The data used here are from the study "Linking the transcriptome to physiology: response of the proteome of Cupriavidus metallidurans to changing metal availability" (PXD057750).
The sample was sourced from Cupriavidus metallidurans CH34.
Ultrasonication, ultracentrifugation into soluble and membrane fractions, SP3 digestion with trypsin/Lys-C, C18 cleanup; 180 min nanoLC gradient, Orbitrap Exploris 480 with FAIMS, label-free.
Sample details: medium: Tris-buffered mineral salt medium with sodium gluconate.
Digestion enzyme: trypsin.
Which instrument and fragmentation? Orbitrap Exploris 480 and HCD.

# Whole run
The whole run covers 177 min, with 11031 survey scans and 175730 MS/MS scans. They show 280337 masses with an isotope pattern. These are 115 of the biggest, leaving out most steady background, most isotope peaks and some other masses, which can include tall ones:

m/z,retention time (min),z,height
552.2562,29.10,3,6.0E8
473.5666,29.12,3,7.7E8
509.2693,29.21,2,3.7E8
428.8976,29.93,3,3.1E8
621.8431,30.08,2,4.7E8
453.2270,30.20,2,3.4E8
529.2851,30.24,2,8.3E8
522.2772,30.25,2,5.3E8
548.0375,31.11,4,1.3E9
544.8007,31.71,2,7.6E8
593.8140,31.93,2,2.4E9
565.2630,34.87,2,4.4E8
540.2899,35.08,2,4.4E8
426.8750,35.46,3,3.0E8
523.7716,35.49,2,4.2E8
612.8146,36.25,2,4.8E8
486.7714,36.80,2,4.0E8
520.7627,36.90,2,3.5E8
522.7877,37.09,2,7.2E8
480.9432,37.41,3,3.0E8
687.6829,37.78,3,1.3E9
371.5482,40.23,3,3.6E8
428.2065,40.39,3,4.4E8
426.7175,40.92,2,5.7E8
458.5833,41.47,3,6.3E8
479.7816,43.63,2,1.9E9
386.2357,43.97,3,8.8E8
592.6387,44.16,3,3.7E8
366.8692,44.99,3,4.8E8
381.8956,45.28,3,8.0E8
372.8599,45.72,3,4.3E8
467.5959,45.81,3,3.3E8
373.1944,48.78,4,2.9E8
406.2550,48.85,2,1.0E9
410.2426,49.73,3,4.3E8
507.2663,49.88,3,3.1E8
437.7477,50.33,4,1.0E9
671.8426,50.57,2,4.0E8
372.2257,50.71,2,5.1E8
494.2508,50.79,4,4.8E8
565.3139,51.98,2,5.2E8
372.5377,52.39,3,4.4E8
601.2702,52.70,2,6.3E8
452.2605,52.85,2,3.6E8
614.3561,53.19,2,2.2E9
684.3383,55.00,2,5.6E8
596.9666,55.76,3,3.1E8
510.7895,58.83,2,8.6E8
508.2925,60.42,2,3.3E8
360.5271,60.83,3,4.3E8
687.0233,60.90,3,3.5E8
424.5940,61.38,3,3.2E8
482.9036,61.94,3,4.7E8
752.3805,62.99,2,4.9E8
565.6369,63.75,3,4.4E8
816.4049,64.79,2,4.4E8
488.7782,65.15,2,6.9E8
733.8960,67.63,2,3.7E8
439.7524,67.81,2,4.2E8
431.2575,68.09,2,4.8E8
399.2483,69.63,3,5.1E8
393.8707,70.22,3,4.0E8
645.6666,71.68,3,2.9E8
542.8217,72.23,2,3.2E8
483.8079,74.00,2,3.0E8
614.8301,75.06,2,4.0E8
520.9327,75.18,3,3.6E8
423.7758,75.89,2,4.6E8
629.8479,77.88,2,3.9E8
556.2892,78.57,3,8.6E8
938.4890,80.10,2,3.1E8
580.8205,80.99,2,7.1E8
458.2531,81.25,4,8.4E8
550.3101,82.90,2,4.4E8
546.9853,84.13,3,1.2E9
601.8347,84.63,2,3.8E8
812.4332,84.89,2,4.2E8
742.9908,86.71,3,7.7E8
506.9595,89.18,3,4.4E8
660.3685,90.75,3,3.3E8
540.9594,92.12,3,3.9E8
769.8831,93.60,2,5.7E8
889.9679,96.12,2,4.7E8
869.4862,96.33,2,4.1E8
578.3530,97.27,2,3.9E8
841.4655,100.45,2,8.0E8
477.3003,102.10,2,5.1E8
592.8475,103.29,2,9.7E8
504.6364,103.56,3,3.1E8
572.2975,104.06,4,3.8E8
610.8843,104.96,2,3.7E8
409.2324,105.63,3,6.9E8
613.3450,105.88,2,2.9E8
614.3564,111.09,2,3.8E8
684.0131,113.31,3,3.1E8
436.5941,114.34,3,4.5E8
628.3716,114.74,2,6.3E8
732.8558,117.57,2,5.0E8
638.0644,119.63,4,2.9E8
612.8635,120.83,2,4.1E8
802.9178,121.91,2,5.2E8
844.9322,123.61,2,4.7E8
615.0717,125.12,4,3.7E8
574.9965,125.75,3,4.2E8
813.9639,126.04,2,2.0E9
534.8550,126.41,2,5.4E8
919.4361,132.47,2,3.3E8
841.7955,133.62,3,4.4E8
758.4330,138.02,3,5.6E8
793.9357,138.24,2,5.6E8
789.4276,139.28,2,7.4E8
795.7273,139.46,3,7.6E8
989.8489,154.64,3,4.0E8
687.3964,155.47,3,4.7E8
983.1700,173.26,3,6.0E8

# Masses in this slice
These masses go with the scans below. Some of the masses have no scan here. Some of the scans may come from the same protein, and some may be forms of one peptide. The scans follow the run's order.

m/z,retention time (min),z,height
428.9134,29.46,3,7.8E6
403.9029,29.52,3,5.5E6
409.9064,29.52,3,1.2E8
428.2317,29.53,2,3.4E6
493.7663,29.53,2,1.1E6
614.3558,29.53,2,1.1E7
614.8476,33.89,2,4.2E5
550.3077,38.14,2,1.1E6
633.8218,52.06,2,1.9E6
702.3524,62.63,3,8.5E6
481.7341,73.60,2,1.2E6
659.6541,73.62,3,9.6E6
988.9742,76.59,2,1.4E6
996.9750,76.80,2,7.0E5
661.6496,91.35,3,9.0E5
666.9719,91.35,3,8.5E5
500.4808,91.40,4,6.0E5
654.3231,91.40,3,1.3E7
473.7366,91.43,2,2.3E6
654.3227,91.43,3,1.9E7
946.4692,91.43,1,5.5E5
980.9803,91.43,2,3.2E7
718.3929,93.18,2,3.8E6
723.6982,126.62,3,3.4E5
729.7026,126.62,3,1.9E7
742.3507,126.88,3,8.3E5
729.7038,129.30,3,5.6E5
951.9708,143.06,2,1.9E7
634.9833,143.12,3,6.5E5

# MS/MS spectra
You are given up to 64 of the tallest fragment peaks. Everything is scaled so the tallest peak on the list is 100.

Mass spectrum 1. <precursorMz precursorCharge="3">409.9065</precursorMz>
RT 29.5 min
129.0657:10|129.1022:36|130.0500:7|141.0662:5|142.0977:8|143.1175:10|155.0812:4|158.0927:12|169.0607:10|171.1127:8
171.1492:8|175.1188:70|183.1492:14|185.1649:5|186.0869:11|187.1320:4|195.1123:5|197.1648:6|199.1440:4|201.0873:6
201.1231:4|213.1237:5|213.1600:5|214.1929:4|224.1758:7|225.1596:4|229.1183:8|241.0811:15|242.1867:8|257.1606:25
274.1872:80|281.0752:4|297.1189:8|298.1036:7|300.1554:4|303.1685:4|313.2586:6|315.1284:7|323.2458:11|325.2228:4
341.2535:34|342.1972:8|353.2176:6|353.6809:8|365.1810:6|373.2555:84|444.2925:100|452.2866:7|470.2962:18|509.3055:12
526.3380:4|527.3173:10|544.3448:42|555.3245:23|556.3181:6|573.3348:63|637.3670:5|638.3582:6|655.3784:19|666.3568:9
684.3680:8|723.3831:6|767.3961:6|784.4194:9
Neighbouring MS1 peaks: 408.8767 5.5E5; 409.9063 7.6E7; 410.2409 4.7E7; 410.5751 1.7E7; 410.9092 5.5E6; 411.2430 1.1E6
Ion assignments: int(AV-CO) at 143.12 | y1-NH3 at 158.09 | int(AV) at 171.11 | int(VV-CO) at 171.15 | y1 at 175.12 | int(LV-CO) at 185.16 | int(GQ) at 186.09 | y3 2+ at 187.13 | int(VV) at 199.14 | int(EA) at 201.09 | int(VE-CO) at 201.12 | int(LV) at 213.16 | a2 at 214.19 | b2-H2O at 224.18 | b2-NH3 at 225.16 | int(VE) at 229.12 | b2 at 242.19 | y2-NH3 at 257.16 | y2 at 274.19 | int(EGQ-H2O) at 297.12 | int(EAV) at 300.16 | a3 at 313.26 | int(EGQ) at 315.13 | b3-H2O at 323.25 | b3 at 341.25 | y6-H2O 2+ at 342.20 | y3 at 373.26 | y4 at 444.29 | b4-H2O at 452.29 | b4 at 470.30 | b5-H2O at 509.31 | b5 at 527.32 | y5-H2O at 555.32 | y5 at 573.33 | b6-H2O at 637.37 | b6 at 655.38 | y6-NH3 at 684.37 | b7-NH3 at 767.40 | b7 at 784.42
Interpretation: KLVEGQEAVVR 99%
From: DNA protection during starvation or oxydative stress transcription regulator protein Metalloregulation DNA-binding stress protein (dpsA, Q1LJ63)

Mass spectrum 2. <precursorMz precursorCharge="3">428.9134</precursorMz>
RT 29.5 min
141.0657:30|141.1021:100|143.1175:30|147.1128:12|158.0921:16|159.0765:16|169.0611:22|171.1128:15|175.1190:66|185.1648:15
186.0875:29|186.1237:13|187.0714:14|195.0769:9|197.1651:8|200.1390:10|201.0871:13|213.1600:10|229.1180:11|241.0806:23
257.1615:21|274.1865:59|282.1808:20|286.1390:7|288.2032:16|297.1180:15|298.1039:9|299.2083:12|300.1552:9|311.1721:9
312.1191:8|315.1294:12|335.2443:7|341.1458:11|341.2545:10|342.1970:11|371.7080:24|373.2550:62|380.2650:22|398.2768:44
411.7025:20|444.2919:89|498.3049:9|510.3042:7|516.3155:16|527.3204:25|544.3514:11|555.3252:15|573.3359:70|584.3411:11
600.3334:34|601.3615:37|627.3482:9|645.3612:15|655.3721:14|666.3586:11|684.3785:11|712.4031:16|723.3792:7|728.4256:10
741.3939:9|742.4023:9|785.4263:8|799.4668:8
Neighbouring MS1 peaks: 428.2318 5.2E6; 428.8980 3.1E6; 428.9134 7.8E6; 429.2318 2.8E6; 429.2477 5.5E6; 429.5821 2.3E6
Against scan 1, the neutral mass is about 57.02 Da heavier. The peaks in common include that scan's y1, y2, y3, y4 and y5. Shifted by that mass: scan 1's b2 to 299.21, b3 to 398.28, b4 to 527.32, b5 to 584.34, b6 to 712.40.
Ion assignments: b2-H2O 2+ at 141.10 | int(AV-CO) at 143.12 | y1-NH3 at 158.09 | int(EG-CO) at 159.08 | int(EG-H2O) at 169.06 | int(AV) at 171.11 | y1 at 175.12 | int(LV-CO) at 185.16 | int(GQ) at 186.09 | int(EG) at 187.07 | int(EA) at 201.09 | int(LV) at 213.16 | int(VE) at 229.12 | y2-NH3 at 257.16 | y2 at 274.19 | b2-NH3 at 282.18 | int(VEG) at 286.14 | int(EGQ-H2O) at 297.12 | b2 at 299.21 | int(EAV) at 300.16 | int(EGQ) at 315.13 | y6-H2O 2+ at 342.20 | y3 at 373.26 | b3-H2O at 380.27 | b3 at 398.28 | y4 at 444.29 | b4 at 527.32 | y5-H2O at 555.33 | y5 at 573.34 | b5 at 584.34 | b6 at 712.40 | y7-NH3 at 741.39
Interpretation: K(+57.02)LVEGQEAVVR 70%; or (+57.02)-KLVEGQEAVVR 20%
These differ only in where the modification sits.
From: DNA protection during starvation or oxydative stress transcription regulator protein Metalloregulation DNA-binding stress protein (dpsA, Q1LJ63)

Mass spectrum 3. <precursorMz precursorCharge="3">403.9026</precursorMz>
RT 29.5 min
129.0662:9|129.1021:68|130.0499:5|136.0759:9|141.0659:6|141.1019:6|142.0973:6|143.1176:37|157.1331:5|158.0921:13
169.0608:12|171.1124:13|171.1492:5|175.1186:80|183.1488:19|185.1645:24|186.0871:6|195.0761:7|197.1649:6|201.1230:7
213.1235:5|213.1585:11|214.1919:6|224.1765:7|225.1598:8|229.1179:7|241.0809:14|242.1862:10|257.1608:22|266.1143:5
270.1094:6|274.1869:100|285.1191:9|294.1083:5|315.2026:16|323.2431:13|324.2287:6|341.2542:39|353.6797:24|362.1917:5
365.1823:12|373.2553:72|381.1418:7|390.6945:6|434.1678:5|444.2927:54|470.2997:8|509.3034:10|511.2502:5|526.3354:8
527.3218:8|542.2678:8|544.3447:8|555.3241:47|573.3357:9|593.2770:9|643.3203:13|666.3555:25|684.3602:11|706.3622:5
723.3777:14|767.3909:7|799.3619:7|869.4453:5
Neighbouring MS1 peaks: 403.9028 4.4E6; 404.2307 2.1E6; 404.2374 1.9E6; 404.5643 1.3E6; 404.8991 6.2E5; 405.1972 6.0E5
Compared with scan 1, the neutral mass is about 18.01 Da lighter. Shared peaks include scan 1's b2, b3, b4, b5, y1, y2, y3 and y4. Moved by the same mass: that scan's y5 to 555.32.
Ion assignments: int(AV-CO) at 143.12 | y1-NH3 at 158.09 | int(AV) at 171.11 | y1 at 175.12 | int(LV-CO) at 185.16 | int(GQ) at 186.09 | int(VE-CO) at 201.12 | int(LV) at 213.16 | a2 at 214.19 | b2-H2O at 224.18 | b2-NH3 at 225.16 | int(VE) at 229.12 | b2 at 242.19 | y2-NH3 at 257.16 | y2 at 274.19 | b3-H2O at 323.24 | b3-NH3 at 324.23 | b3 at 341.25 | y7-NH3 2+ at 362.19 | y3 at 373.26 | y4 at 444.29 | b4 at 470.30 | b5-H2O at 509.30 | b5 at 527.32 | y5 at 555.32 | y6-NH3 at 666.36 | y7-NH3 at 723.38 | y8 at 869.45
Interpretation: KLVEGQE(-18.01)AVVR 85%
From: DNA protection during starvation or oxydative stress transcription regulator protein Metalloregulation DNA-binding stress protein (dpsA, Q1LJ63)

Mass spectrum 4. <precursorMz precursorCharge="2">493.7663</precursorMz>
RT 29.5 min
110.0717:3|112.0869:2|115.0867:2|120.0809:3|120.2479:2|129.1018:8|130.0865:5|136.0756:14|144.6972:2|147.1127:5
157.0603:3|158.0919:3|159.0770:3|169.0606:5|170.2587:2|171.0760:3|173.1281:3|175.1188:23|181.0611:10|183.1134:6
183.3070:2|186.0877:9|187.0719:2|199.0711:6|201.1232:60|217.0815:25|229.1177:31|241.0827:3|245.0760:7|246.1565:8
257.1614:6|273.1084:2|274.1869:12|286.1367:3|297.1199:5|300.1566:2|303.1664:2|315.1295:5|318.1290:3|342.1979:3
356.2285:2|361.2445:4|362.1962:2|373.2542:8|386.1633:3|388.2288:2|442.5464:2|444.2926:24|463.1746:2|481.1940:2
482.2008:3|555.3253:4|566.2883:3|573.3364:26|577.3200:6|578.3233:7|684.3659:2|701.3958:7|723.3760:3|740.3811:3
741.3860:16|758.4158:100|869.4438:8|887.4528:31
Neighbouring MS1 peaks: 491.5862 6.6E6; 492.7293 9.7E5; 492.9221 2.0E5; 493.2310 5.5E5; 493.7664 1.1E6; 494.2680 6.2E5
Compared with scan 1, the neutral mass is about 241.18 Da lighter. The two peak together, so the shorter may have broken off the longer in the ion source. Recurring here: that scan's y1, y2, y3, y4 and y5. Shifted by that mass: scan 1's b4 to 229.12 (b2 here), b5 to 286.14 (b3 here).
Ion assignments: immonium R-NH3 at 112.09 | y1-NH3 at 158.09 | int(EG-CO) at 159.08 | int(EG-H2O) at 169.06 | y1 at 175.12 | int(GQ) at 186.09 | int(EG) at 187.07 | a2 at 201.12 | b2 at 229.12 | y2-NH3 at 257.16 | y2 at 274.19 | b3 at 286.14 | int(EGQ-H2O) at 297.12 | int(EAV) at 300.16 | int(EGQ) at 315.13 | y6-H2O 2+ at 342.20 | y3-NH3 at 356.23 | y3 at 373.25 | int(GQEA) at 386.16 | y4 at 444.29 | y5-H2O at 555.33 | y5 at 573.34 | y6-NH3 at 684.37 | y6 at 701.40 | y7-NH3 at 741.39 | y7 at 758.42 | y8-H2O at 869.44 | y8 at 887.45
Interpretation: VEGQEAVVR 99%
From: DNA protection during starvation or oxydative stress transcription regulator protein Metalloregulation DNA-binding stress protein (dpsA, Q1LJ63)

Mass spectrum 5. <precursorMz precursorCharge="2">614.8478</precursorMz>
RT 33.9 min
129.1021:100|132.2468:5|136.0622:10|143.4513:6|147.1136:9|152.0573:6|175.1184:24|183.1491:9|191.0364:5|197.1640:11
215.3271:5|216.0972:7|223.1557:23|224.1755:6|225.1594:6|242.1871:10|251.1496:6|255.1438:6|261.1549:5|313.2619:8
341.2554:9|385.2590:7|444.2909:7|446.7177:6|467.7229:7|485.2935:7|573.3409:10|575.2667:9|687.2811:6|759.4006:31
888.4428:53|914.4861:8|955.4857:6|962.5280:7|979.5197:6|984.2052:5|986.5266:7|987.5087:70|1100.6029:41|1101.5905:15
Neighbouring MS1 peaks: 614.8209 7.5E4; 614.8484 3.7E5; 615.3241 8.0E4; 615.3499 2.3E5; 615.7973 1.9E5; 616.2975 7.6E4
Relative to scan 1, this peptide measures about 0.98 Da heavier. The peaks in common include scan 1's b2, b3, y1, y4 and y5.
Ion assignments: y1 at 175.12 | b2-H2O at 224.18 | b2-NH3 at 225.16 | b2 at 242.19 | a3 at 313.26 | b3 at 341.26 | y4 at 444.29 | y5 at 573.34 | y7 at 759.40 | y8 at 888.44 | y9 at 987.51 | y10 at 1100.60
Interpretation: KLVEGQ(+0.98)EAVVR 95%
From: DNA protection during starvation or oxydative stress transcription regulator protein Metalloregulation DNA-binding stress protein (dpsA, Q1LJ63)

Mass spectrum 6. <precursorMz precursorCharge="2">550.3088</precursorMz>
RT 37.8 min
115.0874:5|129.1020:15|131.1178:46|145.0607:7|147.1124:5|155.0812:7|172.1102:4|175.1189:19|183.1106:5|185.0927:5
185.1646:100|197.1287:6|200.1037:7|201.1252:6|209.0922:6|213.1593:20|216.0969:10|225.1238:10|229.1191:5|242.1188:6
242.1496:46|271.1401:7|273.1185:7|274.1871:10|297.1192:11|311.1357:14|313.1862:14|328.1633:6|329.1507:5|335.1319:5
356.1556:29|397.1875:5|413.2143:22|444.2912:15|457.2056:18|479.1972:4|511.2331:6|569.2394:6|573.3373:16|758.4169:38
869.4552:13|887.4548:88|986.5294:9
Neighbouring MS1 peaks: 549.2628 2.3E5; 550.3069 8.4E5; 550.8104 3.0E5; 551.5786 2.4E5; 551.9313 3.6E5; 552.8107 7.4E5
Relative to scan 4, the neutral mass is about 113.09 Da heavier. The peaks in common include that scan's y1, y2, y4, y5, y7 and y8.
Ion assignments: y1 at 175.12 | a2 at 185.16 | int(VE-CO) at 201.13 | b2 at 213.16 | int(VE) at 229.12 | y2 at 274.19 | y4 at 444.29 | y5 at 573.34 | y7 at 758.42 | y8-H2O at 869.46 | y8 at 887.45 | y9 at 986.53
Interpretation: LVEGQEAVVR 99%
From: DNA protection during starvation or oxydative stress transcription regulator protein Metalloregulation DNA-binding stress protein (dpsA, Q1LJ63)

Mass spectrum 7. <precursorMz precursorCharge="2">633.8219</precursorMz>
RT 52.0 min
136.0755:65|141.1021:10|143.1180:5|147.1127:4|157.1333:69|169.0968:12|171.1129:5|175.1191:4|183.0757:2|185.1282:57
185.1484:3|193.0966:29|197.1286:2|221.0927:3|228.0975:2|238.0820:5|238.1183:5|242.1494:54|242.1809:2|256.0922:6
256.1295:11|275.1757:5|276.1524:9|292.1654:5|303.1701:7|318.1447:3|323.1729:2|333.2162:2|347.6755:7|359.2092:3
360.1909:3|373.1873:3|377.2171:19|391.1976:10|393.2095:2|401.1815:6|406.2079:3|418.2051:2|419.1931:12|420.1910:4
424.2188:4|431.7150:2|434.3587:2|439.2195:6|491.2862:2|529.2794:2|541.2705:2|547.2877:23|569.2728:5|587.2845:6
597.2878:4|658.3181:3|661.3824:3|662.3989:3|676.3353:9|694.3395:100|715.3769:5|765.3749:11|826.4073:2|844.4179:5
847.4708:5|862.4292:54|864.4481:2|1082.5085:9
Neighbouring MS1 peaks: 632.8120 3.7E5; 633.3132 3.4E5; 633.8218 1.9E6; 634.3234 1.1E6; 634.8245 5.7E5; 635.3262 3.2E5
Ion assignments: immonium Y at 136.08 | int(PA-CO) at 141.10 | int(LG-CO) at 143.12 | a2 at 157.13 | int(PA) at 169.10 | int(LG) at 171.11 | b2 at 185.13 | int(GY-CO) at 193.10 | int(GY) at 221.09 | int(PGT-H2O) at 238.12 | b3 at 242.15 | int(PGT) at 256.13 | y2 at 276.15 | int(YK) at 292.17 | int(GYP) at 318.14 | int(PAPG) at 323.17 | y6 2+ at 347.68 | int(TYK) at 393.21 | int(PGTY) at 419.19 | int(PAPGT) at 424.22 | y8 2+ at 431.72 | y3 at 439.22 | int(PGTYK) at 547.29 | int(PAPGTY) at 587.28 | y5 at 597.29 | y6-H2O at 676.34 | y6 at 694.34 | y7 at 765.37 | y8-H2O at 844.42 | y8 at 862.43 | y10 at 1082.51
Interpretation: ALGYPAPGTYKE 99%
From: DNA protection during starvation or oxydative stress transcription regulator protein Metalloregulation DNA-binding stress protein (dpsA, Q1LJ63)

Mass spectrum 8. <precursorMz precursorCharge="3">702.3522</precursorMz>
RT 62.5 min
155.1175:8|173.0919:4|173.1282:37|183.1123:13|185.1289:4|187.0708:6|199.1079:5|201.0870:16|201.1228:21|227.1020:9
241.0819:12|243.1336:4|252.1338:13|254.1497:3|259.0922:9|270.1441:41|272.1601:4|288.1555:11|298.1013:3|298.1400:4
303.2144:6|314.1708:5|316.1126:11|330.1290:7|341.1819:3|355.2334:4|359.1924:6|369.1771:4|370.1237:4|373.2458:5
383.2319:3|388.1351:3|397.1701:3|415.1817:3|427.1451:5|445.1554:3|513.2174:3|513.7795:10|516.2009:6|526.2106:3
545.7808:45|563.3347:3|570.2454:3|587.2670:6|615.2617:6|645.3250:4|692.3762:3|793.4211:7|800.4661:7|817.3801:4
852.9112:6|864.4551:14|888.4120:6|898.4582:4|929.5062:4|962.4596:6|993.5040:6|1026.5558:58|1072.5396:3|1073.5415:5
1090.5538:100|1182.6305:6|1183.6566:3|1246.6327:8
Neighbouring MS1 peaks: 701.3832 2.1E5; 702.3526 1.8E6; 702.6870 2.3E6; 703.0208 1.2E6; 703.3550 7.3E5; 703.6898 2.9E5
Ion assignments: int(AT) at 173.09 | a2 at 173.13 | b2-H2O at 183.11 | int(IA) at 185.13 | int(EG) at 187.07 | int(PE-CO) at 199.11 | int(AE) at 201.09 | b2 at 201.12 | int(PE) at 227.10 | int(EE-H2O) at 241.08 | int(GVP) at 254.15 | int(EE) at 259.09 | b3-H2O at 270.14 | int(SIA) at 272.16 | b3 at 288.16 | int(EEG-H2O) at 298.10 | int(PEA) at 298.14 | y2 at 303.21 | int(IAE) at 314.17 | int(EEG) at 316.11 | int(AEE) at 330.13 | int(SSIA) at 359.19 | int(EEE-H2O) at 370.12 | b4-H2O at 383.23 | int(EEE) at 388.14 | int(EEGV) at 415.18 | int(EEEG) at 445.16 | y9-CH4SO 2+ at 513.78 | y9 2+ at 545.78 | y4 at 563.33 | y5 at 692.38 | y6 at 793.42 | y7-CH4SO at 800.47 | y14 2+ at 817.38 | y15 2+ at 852.91 | y7 at 864.46 | y8-CH4SO at 929.51 | y8 at 993.50 | y9-CH4SO at 1026.56 | y9-H2O at 1072.54 | y9-NH3 at 1073.54 | y9 at 1090.55 | y11 at 1246.63
Interpretation: LSSIAEEEGVPEATEM(+15.99)IRK 99%
From: DNA protection during starvation or oxydative stress transcription regulator protein Metalloregulation DNA-binding stress protein (dpsA, Q1LJ63)

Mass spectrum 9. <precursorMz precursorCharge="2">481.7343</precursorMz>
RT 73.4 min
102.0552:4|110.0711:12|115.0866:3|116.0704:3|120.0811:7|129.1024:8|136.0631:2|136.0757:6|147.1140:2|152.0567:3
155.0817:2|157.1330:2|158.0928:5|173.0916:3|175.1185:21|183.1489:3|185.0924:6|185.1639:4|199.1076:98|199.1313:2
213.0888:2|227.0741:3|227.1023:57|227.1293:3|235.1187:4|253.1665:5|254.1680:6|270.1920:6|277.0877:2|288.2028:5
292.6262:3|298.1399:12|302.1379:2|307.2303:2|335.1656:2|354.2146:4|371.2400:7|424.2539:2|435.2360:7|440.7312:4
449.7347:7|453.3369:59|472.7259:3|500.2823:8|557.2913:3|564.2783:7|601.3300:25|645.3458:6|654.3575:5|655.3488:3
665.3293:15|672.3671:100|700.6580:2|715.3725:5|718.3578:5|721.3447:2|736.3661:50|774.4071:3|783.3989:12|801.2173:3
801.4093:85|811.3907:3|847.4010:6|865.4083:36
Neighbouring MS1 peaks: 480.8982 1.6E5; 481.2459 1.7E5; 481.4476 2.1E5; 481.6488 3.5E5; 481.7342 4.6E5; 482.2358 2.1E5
Ion assignments: immonium E at 102.06 | int(AT-H2O) at 155.08 | y1-NH3 at 158.09 | int(AT) at 173.09 | y1 at 175.12 | a2 at 199.11 | b2 at 227.10 | y2-H2O at 270.19 | int(EM(+15.99)) at 277.09 | y2 at 288.20 | b3 at 298.14 | y3-CH4SO at 371.24 | y3 at 435.24 | parent-CH4SO 2+ at 449.73 | parent-H2O 2+ at 472.73 | y4-CH4SO at 500.28 | y4 at 564.28 | y5-CH4SO at 601.33 | y5 at 665.33 | y6-CH4SO at 672.37 | y6-H2O at 718.36 | y6 at 736.37 | y7-CH4SO at 801.41 | y7-H2O at 847.40 | y7 at 865.41
Interpretation: PEATEM(+15.99)IR 99%
From: DNA protection during starvation or oxydative stress transcription regulator protein Metalloregulation DNA-binding stress protein (dpsA, Q1LJ63)

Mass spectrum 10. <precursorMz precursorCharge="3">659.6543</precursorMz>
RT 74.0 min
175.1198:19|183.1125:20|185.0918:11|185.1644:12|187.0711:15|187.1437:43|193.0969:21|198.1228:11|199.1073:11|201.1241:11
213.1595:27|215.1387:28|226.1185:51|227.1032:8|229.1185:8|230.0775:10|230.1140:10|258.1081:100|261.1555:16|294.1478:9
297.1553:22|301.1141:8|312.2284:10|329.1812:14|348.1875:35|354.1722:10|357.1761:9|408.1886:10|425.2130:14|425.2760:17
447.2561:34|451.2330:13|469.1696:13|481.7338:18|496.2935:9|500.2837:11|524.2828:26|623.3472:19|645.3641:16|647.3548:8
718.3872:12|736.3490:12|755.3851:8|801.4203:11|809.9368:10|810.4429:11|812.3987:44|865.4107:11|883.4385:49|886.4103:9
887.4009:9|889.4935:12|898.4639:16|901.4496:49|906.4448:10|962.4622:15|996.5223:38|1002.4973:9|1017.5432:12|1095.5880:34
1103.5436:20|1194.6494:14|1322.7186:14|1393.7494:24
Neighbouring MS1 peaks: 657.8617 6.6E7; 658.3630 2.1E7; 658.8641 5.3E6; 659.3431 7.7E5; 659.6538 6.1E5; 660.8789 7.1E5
Relative to scan 8, the neutral mass is about 128.09 Da lighter. Shared peaks include that scan's b2. Moved by the same mass, divided by the ion's charge: scan 8's y2 to 175.12 (y1 here), y8 to 865.41 (y7 here), y9 to 962.46 (y8 here), y9 2+ to 481.73 (y8 2+ here).
Ion assignments: y1 at 175.12 | b2-H2O at 183.11 | b2 at 201.12 | y8 2+ at 481.73 | y4-CH4SO at 500.28 | y7 at 865.41 | y8-CH4SO at 898.46 | y8 at 962.46
Interpretation: LSSIAEEEGVPEATEM(+15.99)IR 60%
From: DNA protection during starvation or oxydative stress transcription regulator protein Metalloregulation DNA-binding stress protein (dpsA, Q1LJ63), if the peptide is right
Apparently also in the isolation window: AGEVPQAGAVVLAGTNDHLR, charge 3, m/z 659.02; its peaks: b3 at 258.11 | b4 at 357.18 | y6 at 755.39 | y7 at 812.40 | y8 at 883.44 | y9 at 996.52 | y10 at 1095.59 | y13 at 1322.72 | y14 at 1393.75

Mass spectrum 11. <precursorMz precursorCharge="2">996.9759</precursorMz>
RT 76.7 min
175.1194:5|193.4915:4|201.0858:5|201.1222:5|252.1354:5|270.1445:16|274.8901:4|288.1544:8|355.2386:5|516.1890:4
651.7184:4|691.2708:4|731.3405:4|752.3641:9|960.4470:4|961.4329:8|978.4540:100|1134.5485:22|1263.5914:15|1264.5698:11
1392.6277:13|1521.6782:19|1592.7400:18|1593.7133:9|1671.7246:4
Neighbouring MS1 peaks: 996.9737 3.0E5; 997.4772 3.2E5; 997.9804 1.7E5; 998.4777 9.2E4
Against scan 8, the neutral mass is about 112.10 Da lighter. Shared peaks include that scan's b2 and b3. Moved by the same mass: that scan's y7 to 752.36 (y6 here), y9 to 978.45 (y8 here), y11 to 1134.55 (y10 here).
Ion assignments: y1 at 175.12 | int(AE) at 201.09 | b2 at 201.12 | b3-H2O at 270.14 | b3 at 288.15 | y6 at 752.36 | y8-H2O at 960.45 | y8-NH3 at 961.43 | y8 at 978.45 | y10 at 1134.55 | y11 at 1263.59 | y12 at 1392.63 | y13 at 1521.68 | y14 at 1592.74
Interpretation: LSSIAEEEGVPEATEM(+31.99)IR 85%
From: DNA protection during starvation or oxydative stress transcription regulator protein Metalloregulation DNA-binding stress protein (dpsA, Q1LJ63)

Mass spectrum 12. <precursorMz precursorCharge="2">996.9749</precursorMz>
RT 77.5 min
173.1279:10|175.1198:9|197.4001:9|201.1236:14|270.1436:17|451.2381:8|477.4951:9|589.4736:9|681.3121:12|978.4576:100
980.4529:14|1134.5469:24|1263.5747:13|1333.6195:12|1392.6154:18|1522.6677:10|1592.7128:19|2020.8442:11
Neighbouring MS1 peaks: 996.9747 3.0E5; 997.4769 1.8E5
The same precursor as scan 11. Recurring here: that scan's b2, y1, y8, y10, y11, y12 and y14.
Ion assignments: a2 at 173.13 | y1 at 175.12 | b2 at 201.12 | b3-H2O at 270.14 | y3 at 451.24 | y5 at 681.31 | y8 at 978.46 | y10 at 1134.55 | y11 at 1263.57 | y12 at 1392.62 | y14 at 1592.71
Interpretation: LSSIAEEEGVPEATEM(+31.99)IR 85%
From: DNA protection during starvation or oxydative stress transcription regulator protein Metalloregulation DNA-binding stress protein (dpsA, Q1LJ63)

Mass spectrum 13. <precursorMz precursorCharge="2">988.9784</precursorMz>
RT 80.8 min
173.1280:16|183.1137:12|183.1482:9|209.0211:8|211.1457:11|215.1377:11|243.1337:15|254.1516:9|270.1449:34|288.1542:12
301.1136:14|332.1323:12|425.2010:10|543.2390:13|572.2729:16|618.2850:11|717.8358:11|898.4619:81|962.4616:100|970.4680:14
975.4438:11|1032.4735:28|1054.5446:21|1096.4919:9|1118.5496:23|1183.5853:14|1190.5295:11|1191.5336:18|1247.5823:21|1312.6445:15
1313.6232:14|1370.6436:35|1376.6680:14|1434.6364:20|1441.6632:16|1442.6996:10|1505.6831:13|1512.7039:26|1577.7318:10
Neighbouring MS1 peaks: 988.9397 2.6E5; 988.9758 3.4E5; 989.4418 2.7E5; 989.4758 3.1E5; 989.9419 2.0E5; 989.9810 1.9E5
Compared with scan 8, the neutral mass is about 128.09 Da lighter. Shared peaks include that scan's b3. Shifted by that mass: scan 8's y9 to 962.46 (y8 here), y11 to 1118.55 (y10 here).
Ion assignments: a2 at 173.13 | b2-H2O at 183.11 | int(GVP) at 254.15 | b3-H2O at 270.14 | b3 at 288.15 | y8-CH4SO at 898.46 | y8 at 962.46 | y10 at 1118.55 | y11 at 1247.58 | b13 at 1312.64 | y13 at 1505.68
Interpretation: LSSIAEEEGVPEATEM(+15.99)IR 90%
From: DNA protection during starvation or oxydative stress transcription regulator protein Metalloregulation DNA-binding stress protein (dpsA, Q1LJ63)
Apparently also in the isolation window: LEDNAPM(+15.99)SAGGFAQFYDK, charge 2, m/z 988.94; its peaks: b2 at 243.13 | y3 at 425.20 | b5 at 543.24 | y4 at 572.27 | y9 at 1032.47 | y13 at 1434.64

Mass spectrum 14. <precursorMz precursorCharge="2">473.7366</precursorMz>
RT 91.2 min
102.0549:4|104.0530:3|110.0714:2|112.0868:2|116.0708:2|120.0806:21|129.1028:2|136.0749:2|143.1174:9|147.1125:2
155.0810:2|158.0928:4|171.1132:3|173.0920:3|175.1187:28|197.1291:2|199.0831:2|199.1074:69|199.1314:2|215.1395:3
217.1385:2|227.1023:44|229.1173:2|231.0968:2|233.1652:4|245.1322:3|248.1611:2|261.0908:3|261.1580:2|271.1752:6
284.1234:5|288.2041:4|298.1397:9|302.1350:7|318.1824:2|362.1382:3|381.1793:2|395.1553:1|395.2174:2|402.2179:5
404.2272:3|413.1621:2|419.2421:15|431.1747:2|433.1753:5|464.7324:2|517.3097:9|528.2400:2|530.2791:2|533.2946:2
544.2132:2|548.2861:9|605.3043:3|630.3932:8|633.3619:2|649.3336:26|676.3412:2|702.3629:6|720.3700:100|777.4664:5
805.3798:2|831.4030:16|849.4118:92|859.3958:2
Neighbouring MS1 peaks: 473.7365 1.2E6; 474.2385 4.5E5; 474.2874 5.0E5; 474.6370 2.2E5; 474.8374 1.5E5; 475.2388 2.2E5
Compared with scan 9, the neutral mass is about 16.00 Da lighter. The peaks in common include scan 9's b2, b3, y1 and y2. Moved by the same mass: that scan's y3 to 419.24, y4 to 548.29, y5 to 649.33, y6 to 720.37, y7 to 849.41.
Ion assignments: immonium E at 102.05 | immonium M at 104.05 | immonium R-NH3 at 112.09 | int(AT-H2O) at 155.08 | y1-NH3 at 158.09 | int(AT) at 173.09 | y1 at 175.12 | a2 at 199.11 | int(MI-CO) at 217.14 | b2 at 227.10 | int(TE) at 231.10 | int(MI) at 245.13 | int(EM) at 261.09 | y2-NH3 at 271.18 | int(EAT-H2O) at 284.12 | y2 at 288.20 | b3 at 298.14 | int(EAT) at 302.14 | int(TEM) at 362.14 | b4-H2O at 381.18 | y3-NH3 at 402.22 | y3 at 419.24 | int(EATE) at 431.17 | int(ATEM) at 433.18 | parent-H2O 2+ at 464.73 | y4-H2O at 530.28 | y4 at 548.29 | y5 at 649.33 | y6-H2O at 702.36 | y6 at 720.37 | y7-H2O at 831.40 | y7 at 849.41
Interpretation: PEATEMIR 99%
From: DNA protection during starvation or oxydative stress transcription regulator protein Metalloregulation DNA-binding stress protein (dpsA, Q1LJ63)

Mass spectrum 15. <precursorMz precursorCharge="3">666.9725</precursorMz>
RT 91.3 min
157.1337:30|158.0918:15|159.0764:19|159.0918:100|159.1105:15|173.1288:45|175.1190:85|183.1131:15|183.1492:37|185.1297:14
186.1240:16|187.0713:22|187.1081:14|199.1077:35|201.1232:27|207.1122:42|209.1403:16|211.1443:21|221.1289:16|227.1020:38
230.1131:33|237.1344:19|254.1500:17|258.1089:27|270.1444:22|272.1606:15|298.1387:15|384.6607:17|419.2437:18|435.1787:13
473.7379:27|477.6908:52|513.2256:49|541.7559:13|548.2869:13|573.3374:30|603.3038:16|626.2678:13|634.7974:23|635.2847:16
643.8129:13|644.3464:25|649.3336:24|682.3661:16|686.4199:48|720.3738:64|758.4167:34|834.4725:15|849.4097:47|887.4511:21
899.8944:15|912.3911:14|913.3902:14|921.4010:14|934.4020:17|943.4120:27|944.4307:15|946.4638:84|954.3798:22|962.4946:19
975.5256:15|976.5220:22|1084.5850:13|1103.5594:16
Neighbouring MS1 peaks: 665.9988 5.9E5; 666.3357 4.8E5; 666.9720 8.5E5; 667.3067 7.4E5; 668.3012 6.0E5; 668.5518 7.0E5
Relative to scan 14, the neutral mass is about 1052.44 Da heavier. Shared peaks include scan 14's y1, y3, y4, y5, y6 and y7.
Ion assignments: y1-NH3 at 158.09 | a2 at 173.13 | y1 at 175.12 | b2-H2O at 183.11 | b2 at 201.12 | int(GVP) at 254.15 | b3-H2O at 270.14 | int(SIA) at 272.16 | int(PEA) at 298.14 | y3 at 419.24 | y8 2+ at 473.74 | y4 at 548.29 | y11-H2O 2+ at 626.27 | y11 2+ at 635.28 | y5 at 649.33 | y6 at 720.37 | y7 at 849.41 | y16 2+ at 899.89 | y17-H2O 2+ at 934.40 | y17 2+ at 943.41 | y8 at 946.46 | b9 at 954.38
Interpretation: LSSIAEEEGVPEATEMIR plus a calcium ion in place of two protons (+37.947 Da), site not determined 90%
From: DNA protection during starvation or oxydative stress transcription regulator protein Metalloregulation DNA-binding stress protein (dpsA, Q1LJ63)

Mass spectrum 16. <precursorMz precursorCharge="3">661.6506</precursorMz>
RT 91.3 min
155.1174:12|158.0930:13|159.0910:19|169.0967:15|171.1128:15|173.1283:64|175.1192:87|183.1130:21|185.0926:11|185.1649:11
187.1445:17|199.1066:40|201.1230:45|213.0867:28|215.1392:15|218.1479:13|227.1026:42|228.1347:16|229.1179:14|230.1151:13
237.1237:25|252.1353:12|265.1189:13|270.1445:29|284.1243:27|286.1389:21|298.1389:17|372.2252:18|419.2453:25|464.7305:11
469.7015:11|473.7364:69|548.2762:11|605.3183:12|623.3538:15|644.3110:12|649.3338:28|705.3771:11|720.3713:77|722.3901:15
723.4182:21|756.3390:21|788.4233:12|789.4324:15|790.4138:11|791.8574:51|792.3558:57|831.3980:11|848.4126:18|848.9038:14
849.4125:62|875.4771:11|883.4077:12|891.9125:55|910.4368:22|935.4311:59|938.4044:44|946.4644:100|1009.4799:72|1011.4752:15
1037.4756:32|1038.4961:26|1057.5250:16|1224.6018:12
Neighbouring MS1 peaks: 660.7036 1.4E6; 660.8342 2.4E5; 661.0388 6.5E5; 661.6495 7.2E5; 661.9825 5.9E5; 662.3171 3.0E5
Against scan 15, the neutral mass is about 15.97 Da lighter. The peaks in common include that scan's b2, y1, y3, y5, y6, y7, y8 and y8 2+. Shifted by that mass, divided by the ion's charge: that scan's b9 to 938.40, y16 2+ to 891.91, y17 2+ to 935.43.
Ion assignments: y1-NH3 at 158.09 | a2 at 173.13 | y1 at 175.12 | b2-H2O at 183.11 | int(PE-CO) at 199.11 | b2 at 201.12 | int(PE) at 227.10 | b3-H2O at 270.14 | int(EGV) at 286.14 | int(PEA) at 298.14 | y3 at 419.25 | y8-H2O 2+ at 464.73 | y8 2+ at 473.74 | y5 at 649.33 | y6 at 720.37 | y13 2+ at 756.34 | y14 2+ at 791.86 | y14 2+ isotope at 792.36 | y7-H2O at 831.40 | y7 at 849.41 | y16-NH3 2+ at 883.41 | y16 2+ at 891.91 | y17 2+ at 935.43 | b9 at 938.40 | y8 at 946.46 | a10 at 1009.48 | b10 at 1037.48
Interpretation: LSSIAEEEGVPEATEMIR + a sodium ion in place of a proton (+21.982 Da) (site open) 90%
From: DNA protection during starvation or oxydative stress transcription regulator protein Metalloregulation DNA-binding stress protein (dpsA, Q1LJ63)

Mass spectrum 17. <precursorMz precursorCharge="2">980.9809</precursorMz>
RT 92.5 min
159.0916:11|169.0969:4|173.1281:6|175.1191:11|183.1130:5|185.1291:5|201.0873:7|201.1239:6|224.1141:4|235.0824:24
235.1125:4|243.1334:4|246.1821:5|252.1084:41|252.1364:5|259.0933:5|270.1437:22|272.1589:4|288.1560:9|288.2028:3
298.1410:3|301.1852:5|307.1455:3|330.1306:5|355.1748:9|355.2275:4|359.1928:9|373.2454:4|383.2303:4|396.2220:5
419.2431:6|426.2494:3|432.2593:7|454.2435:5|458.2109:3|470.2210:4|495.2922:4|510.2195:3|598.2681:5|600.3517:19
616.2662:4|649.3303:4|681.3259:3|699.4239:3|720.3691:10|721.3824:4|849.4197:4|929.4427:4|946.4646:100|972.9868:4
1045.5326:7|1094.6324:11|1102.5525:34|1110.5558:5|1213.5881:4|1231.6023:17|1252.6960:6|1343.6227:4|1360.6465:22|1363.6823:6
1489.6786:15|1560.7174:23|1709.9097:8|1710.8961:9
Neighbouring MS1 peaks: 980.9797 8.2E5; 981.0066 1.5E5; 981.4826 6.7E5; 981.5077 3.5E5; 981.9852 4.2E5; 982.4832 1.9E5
Against scan 13, this peptide measures about 15.99 Da lighter. Shared peaks include scan 13's b3. Moved by the same mass: scan 13's y8 to 946.46, y10 to 1102.55, y11 to 1231.60, y13 to 1489.68.
Ion assignments: a2 at 173.13 | y1 at 175.12 | b2-H2O at 183.11 | int(IA) at 185.13 | int(AE) at 201.09 | b2 at 201.12 | int(EE) at 259.09 | b3-H2O at 270.14 | int(SIA) at 272.16 | b3 at 288.16 | y2 at 288.20 | int(PEA) at 298.14 | int(AEE) at 330.13 | int(SSIA) at 359.19 | b4-H2O at 383.23 | y3 at 419.24 | y5 at 649.33 | y6 at 720.37 | y7 at 849.42 | y8-NH3 at 929.44 | y8 at 946.46 | y9 at 1045.53 | y10 at 1102.55 | y11-H2O at 1213.59 | y11 at 1231.60 | y12-NH3 at 1343.62 | y12 at 1360.65 | y13 at 1489.68 | y14 at 1560.72
Interpretation: LSSIAEEEGVPEATEMIR 99%
From: DNA protection during starvation or oxydative stress transcription regulator protein Metalloregulation DNA-binding stress protein (dpsA, Q1LJ63)

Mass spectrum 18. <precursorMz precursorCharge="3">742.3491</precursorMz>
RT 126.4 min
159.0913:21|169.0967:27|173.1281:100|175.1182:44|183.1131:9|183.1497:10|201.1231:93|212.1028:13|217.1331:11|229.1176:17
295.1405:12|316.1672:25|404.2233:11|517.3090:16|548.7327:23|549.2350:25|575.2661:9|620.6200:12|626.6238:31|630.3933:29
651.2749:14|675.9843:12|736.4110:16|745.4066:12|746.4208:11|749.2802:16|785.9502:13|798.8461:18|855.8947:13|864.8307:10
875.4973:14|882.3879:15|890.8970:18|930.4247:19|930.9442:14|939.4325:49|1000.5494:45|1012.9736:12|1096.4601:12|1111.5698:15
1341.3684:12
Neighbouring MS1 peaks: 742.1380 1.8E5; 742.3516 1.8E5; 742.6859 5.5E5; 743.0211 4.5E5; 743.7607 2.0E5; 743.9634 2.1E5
Ion assignments: int(PA) at 169.10 | a2 at 173.13 | y1 at 175.12 | b2-H2O at 183.11 | b2 at 201.12 | int(DL) at 229.12 | int(FPA) at 316.17 | y3 at 404.22 | y4 at 517.31 | y18 3+ at 626.62 | y5 at 630.39 | y6 at 745.41 | y15 2+ at 798.85 | y17-NH3 2+ at 882.39 | y17 2+ at 890.90 | y18-H2O 2+ at 930.42 | y18 2+ at 939.43 | y9 at 1000.55 | y19 2+ at 1012.97 | b11 at 1096.46 | y10-H2O at 1111.57
Interpretation: SLFPAIDAAGDEPSADLLTQR with a calcium ion in place of two protons (+37.947 Da) (unlocalised) 90%
From: DNA protection during starvation or oxydative stress transcription regulator protein Metalloregulation DNA-binding stress protein (dpsA, Q1LJ63)

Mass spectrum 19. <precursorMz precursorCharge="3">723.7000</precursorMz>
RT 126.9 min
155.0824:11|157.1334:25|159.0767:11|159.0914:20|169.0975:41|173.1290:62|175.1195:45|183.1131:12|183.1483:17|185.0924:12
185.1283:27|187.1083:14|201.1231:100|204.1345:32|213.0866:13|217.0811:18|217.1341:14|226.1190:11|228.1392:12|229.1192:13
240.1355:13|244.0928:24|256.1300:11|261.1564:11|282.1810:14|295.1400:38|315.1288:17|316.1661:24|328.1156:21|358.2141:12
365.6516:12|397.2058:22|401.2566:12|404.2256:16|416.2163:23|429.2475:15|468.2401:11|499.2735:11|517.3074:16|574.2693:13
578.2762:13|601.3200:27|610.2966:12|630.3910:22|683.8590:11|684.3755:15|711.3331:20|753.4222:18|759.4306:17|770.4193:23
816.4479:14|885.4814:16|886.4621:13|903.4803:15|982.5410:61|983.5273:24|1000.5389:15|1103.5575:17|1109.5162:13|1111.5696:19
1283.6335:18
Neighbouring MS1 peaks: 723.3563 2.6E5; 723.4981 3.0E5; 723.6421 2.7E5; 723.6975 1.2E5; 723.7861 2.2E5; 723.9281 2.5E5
Ion assignments: -
Interpretation: none found

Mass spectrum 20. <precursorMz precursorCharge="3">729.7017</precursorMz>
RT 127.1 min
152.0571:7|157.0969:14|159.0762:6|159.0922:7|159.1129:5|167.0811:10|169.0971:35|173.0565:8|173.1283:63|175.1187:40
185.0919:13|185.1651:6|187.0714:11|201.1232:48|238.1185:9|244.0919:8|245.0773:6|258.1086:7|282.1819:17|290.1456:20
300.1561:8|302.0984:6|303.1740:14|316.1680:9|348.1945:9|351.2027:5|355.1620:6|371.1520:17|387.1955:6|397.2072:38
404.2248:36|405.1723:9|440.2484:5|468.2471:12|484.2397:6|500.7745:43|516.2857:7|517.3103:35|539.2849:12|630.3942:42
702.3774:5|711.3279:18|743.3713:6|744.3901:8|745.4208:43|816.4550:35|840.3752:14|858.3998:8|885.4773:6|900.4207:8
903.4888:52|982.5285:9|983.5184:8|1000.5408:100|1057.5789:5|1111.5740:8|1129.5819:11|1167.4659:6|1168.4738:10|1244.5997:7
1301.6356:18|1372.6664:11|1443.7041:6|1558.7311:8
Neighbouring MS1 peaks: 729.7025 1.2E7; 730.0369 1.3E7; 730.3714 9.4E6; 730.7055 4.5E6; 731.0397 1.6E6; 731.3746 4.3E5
Against scan 18, the neutral mass is about 37.94 Da lighter. Recurring here: that scan's b2, y1, y3, y4, y5, y6 and y9.
Ion assignments: int(PS-CO) at 157.10 | int(SA) at 159.08 | int(PS-H2O) at 167.08 | int(PA) at 169.10 | int(GD) at 173.06 | a2 at 173.13 | y1 at 175.12 | int(PS) at 185.09 | int(DA) at 187.07 | b2 at 201.12 | int(AGD) at 244.09 | int(DE) at 245.08 | int(DAA) at 258.11 | int(PAI) at 282.18 | int(AID) at 300.16 | int(GDE) at 302.10 | y2 at 303.17 | int(FPA) at 316.17 | b3 at 348.19 | y3-NH3 at 387.20 | int(PAID) at 397.21 | y3 at 404.22 | int(PAIDA) at 468.25 | int(PSADL) at 484.24 | y9 2+ at 500.77 | b5 at 516.29 | y4 at 517.31 | int(PAIDAA) at 539.28 | y5 at 630.39 | b7 at 744.39 | y6 at 745.42 | y7 at 816.46 | y8-H2O at 885.48 | y8 at 903.49 | y9-H2O at 982.53 | y9-NH3 at 983.52 | y9 at 1000.54 | y10-H2O at 1111.57 | y10 at 1129.58 | y11 at 1244.60 | y12 at 1301.64 | y13 at 1372.67 | y14 at 1443.70 | y15 at 1558.73
Interpretation: SLFPAIDAAGDEPSADLLTQR 99%
From: DNA protection during starvation or oxydative stress transcription regulator protein Metalloregulation DNA-binding stress protein (dpsA, Q1LJ63)

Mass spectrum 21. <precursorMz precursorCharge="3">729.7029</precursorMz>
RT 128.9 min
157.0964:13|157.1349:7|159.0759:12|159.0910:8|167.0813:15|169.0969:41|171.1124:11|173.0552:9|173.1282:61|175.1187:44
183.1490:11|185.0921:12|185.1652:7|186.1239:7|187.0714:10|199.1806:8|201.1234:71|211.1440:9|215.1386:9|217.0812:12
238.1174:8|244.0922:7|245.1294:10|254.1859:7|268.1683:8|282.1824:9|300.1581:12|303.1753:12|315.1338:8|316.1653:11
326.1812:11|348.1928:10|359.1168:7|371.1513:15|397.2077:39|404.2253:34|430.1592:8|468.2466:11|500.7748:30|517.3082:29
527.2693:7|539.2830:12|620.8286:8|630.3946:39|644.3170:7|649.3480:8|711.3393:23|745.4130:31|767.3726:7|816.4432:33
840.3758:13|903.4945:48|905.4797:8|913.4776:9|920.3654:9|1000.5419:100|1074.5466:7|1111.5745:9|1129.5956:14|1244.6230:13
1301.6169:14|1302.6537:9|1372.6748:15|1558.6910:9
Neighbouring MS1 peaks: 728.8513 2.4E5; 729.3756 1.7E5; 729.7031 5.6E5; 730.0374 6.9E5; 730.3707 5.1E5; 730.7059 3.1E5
Same precursor as scan 20, but 2 min later. The peaks in common include that scan's y7, y8, y9, y9 2+, y10, y11, y12 and y13.
Ion assignments: int(PS-CO) at 157.10 | int(SA) at 159.08 | int(PS-H2O) at 167.08 | int(PA) at 169.10 | int(GD) at 173.06 | a2 at 173.13 | y1 at 175.12 | int(PS) at 185.09 | int(DA) at 187.07 | b2 at 201.12 | int(LT) at 215.14 | int(AGD) at 244.09 | int(FP) at 245.13 | int(PAI) at 282.18 | int(AID) at 300.16 | y2 at 303.18 | int(FPA) at 316.17 | b3 at 348.19 | int(PAID) at 397.21 | y3 at 404.23 | int(PAIDA) at 468.25 | y9 2+ at 500.77 | y4 at 517.31 | int(PAIDAA) at 539.28 | y5 at 630.39 | y6 at 745.41 | y7 at 816.44 | y8 at 903.49 | y9 at 1000.54 | y10-H2O at 1111.57 | y10 at 1129.60 | y11 at 1244.62 | y12 at 1301.62 | y13 at 1372.67
Interpretation: SLFPAIDAAGDEPSADLLTQR 99%
From: DNA protection during starvation or oxydative stress transcription regulator protein Metalloregulation DNA-binding stress protein (dpsA, Q1LJ63)

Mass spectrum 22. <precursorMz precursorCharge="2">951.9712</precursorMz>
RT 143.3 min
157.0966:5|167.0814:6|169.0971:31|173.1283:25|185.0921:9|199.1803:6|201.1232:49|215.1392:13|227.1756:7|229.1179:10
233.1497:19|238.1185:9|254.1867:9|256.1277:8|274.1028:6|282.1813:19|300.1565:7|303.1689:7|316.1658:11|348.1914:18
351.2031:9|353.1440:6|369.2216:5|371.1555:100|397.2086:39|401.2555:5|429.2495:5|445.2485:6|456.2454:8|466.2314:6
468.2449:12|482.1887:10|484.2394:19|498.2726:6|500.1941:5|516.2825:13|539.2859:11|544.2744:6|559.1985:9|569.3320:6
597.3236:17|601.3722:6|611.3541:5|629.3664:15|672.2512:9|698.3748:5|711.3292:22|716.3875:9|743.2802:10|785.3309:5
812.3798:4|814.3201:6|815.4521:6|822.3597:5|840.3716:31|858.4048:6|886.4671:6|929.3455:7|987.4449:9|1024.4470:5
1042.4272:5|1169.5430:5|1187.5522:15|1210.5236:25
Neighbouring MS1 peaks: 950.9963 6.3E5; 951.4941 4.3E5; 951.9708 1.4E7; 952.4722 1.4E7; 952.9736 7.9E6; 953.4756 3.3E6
Compared with scan 20, this peptide measures about 284.16 Da lighter. Shared peaks include scan 20's b2, b3 and b5. Shifted by that mass: scan 20's y4 to 233.15 (y2 here), y9 to 716.39 (y7 here).
Ion assignments: a2 at 173.13 | b2 at 201.12 | y2-H2O at 215.14 | y2 at 233.15 | int(PSA-H2O) at 238.12 | int(PSA) at 256.13 | int(SAD) at 274.10 | int(PAI) at 282.18 | int(AID) at 300.16 | int(FPA) at 316.17 | b3 at 348.19 | int(PSAD) at 371.16 | int(PAID) at 397.21 | int(LFPA) at 429.25 | b4 at 445.25 | int(PAIDA) at 468.24 | int(PSADL) at 484.24 | b5-H2O at 498.27 | b5 at 516.28 | int(PAIDAA) at 539.29 | int(PSADLL) at 597.32 | a6 at 601.37 | b6-H2O at 611.35 | b6 at 629.37 | y7-H2O at 698.37 | y7 at 716.39 | b9 at 886.47 | b12-H2O at 1169.54 | b12 at 1187.55
Interpretation: SLFPAIDAAGDEPSADLLT 90%
From: DNA protection during starvation or oxydative stress transcription regulator protein Metalloregulation DNA-binding stress protein (dpsA, Q1LJ63)

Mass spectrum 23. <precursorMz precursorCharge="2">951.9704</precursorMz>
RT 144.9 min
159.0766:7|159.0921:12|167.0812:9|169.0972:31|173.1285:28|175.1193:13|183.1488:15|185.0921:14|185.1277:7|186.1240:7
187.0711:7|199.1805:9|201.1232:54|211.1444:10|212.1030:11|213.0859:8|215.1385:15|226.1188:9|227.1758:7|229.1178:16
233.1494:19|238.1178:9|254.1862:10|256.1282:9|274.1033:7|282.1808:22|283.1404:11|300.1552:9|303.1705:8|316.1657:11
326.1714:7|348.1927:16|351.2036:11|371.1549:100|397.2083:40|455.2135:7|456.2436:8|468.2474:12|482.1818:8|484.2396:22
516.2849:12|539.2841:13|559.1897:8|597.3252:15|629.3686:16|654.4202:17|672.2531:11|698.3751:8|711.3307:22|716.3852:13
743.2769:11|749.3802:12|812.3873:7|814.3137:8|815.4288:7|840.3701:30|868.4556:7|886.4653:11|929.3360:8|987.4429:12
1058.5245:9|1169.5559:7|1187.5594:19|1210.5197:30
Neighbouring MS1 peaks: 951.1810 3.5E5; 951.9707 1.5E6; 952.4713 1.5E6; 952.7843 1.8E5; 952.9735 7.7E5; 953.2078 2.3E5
Same precursor as scan 22, but 2 min later. Shared peaks include scan 22's b2, b3, b5, b6, b9, b12, y2 and y7.
Ion assignments: a2 at 173.13 | b2 at 201.12 | y2-H2O at 215.14 | y2 at 233.15 | int(PSA-H2O) at 238.12 | int(PSA) at 256.13 | int(SAD) at 274.10 | int(PAI) at 282.18 | int(AID) at 300.16 | int(FPA) at 316.17 | b3 at 348.19 | int(PSAD) at 371.15 | int(PAID) at 397.21 | int(PAIDA) at 468.25 | int(PSADL) at 484.24 | b5 at 516.28 | int(PAIDAA) at 539.28 | int(PSADLL) at 597.33 | b6 at 629.37 | y7-H2O at 698.38 | y7 at 716.39 | b8 at 815.43 | b9-H2O at 868.46 | b9 at 886.47 | b11 at 1058.52 | b12-H2O at 1169.56 | b12 at 1187.56
Interpretation: SLFPAIDAAGDEPSADLLT 99%
From: DNA protection during starvation or oxydative stress transcription regulator protein Metalloregulation DNA-binding stress protein (dpsA, Q1LJ63)

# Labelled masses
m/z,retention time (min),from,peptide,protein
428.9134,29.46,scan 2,K(+57.02)LVEGQEAVVR (site uncertain),dpsA
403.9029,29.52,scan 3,KLVEGQE(-18.01)AVVR,dpsA
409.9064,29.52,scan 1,KLVEGQEAVVR,dpsA
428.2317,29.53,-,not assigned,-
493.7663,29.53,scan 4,VEGQEAVVR,dpsA
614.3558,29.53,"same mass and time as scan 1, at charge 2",KLVEGQEAVVR,dpsA
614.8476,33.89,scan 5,KLVEGQ(+0.98)EAVVR,dpsA
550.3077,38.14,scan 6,LVEGQEAVVR,dpsA
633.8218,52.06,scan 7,ALGYPAPGTYKE,dpsA
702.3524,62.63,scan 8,LSSIAEEEGVPEATEM(+15.99)IRK,dpsA
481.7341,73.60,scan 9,PEATEM(+15.99)IR,dpsA
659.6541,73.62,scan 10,LSSIAEEEGVPEATEM(+15.99)IR (uncertain),"dpsA, if the peptide is right"
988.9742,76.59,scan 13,LSSIAEEEGVPEATEM(+15.99)IR,dpsA
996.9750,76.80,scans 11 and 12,LSSIAEEEGVPEATEM(+31.99)IR,dpsA
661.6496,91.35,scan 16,LSSIAEEEGVPEATEMIR + a sodium ion in place of a proton (+21.982 Da) (site open),dpsA
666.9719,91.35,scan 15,"LSSIAEEEGVPEATEMIR and a calcium ion in place of two protons (+37.947 Da), position not fixed by the fragments",dpsA
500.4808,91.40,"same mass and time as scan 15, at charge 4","LSSIAEEEGVPEATEMIR plus a calcium ion in place of two protons (+37.947 Da), site not determined",dpsA
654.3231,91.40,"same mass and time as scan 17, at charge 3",LSSIAEEEGVPEATEMIR,dpsA
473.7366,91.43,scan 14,PEATEMIR,dpsA
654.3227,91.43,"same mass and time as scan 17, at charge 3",LSSIAEEEGVPEATEMIR,dpsA
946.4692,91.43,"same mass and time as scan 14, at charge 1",PEATEMIR,dpsA
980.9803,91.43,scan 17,LSSIAEEEGVPEATEMIR,dpsA
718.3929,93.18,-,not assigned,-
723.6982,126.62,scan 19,not assigned,-
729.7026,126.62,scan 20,SLFPAIDAAGDEPSADLLTQR,dpsA
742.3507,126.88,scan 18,"SLFPAIDAAGDEPSADLLTQR, carrying a calcium ion in place of two protons (+37.947 Da) at an undetermined site",dpsA
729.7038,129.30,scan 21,SLFPAIDAAGDEPSADLLTQR,dpsA
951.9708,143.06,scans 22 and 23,SLFPAIDAAGDEPSADLLT,dpsA
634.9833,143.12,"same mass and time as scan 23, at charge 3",SLFPAIDAAGDEPSADLLT,dpsA

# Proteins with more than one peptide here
- Scans 1, 2, 3, 4, 5, 6, 7, 8, 9, 11, 12, 13, 14, 15, 16, 17, 18, 20, 21, 22 and 23: 9 peptides of DNA protection during starvation or oxydative stress transcription regulator protein Metalloregulation DNA-binding stress protein (dpsA, Q1LJ63). These scans cover residues 78-89, 93-121 and 125-145 of its 161 residues. Scan 10 may belong here too.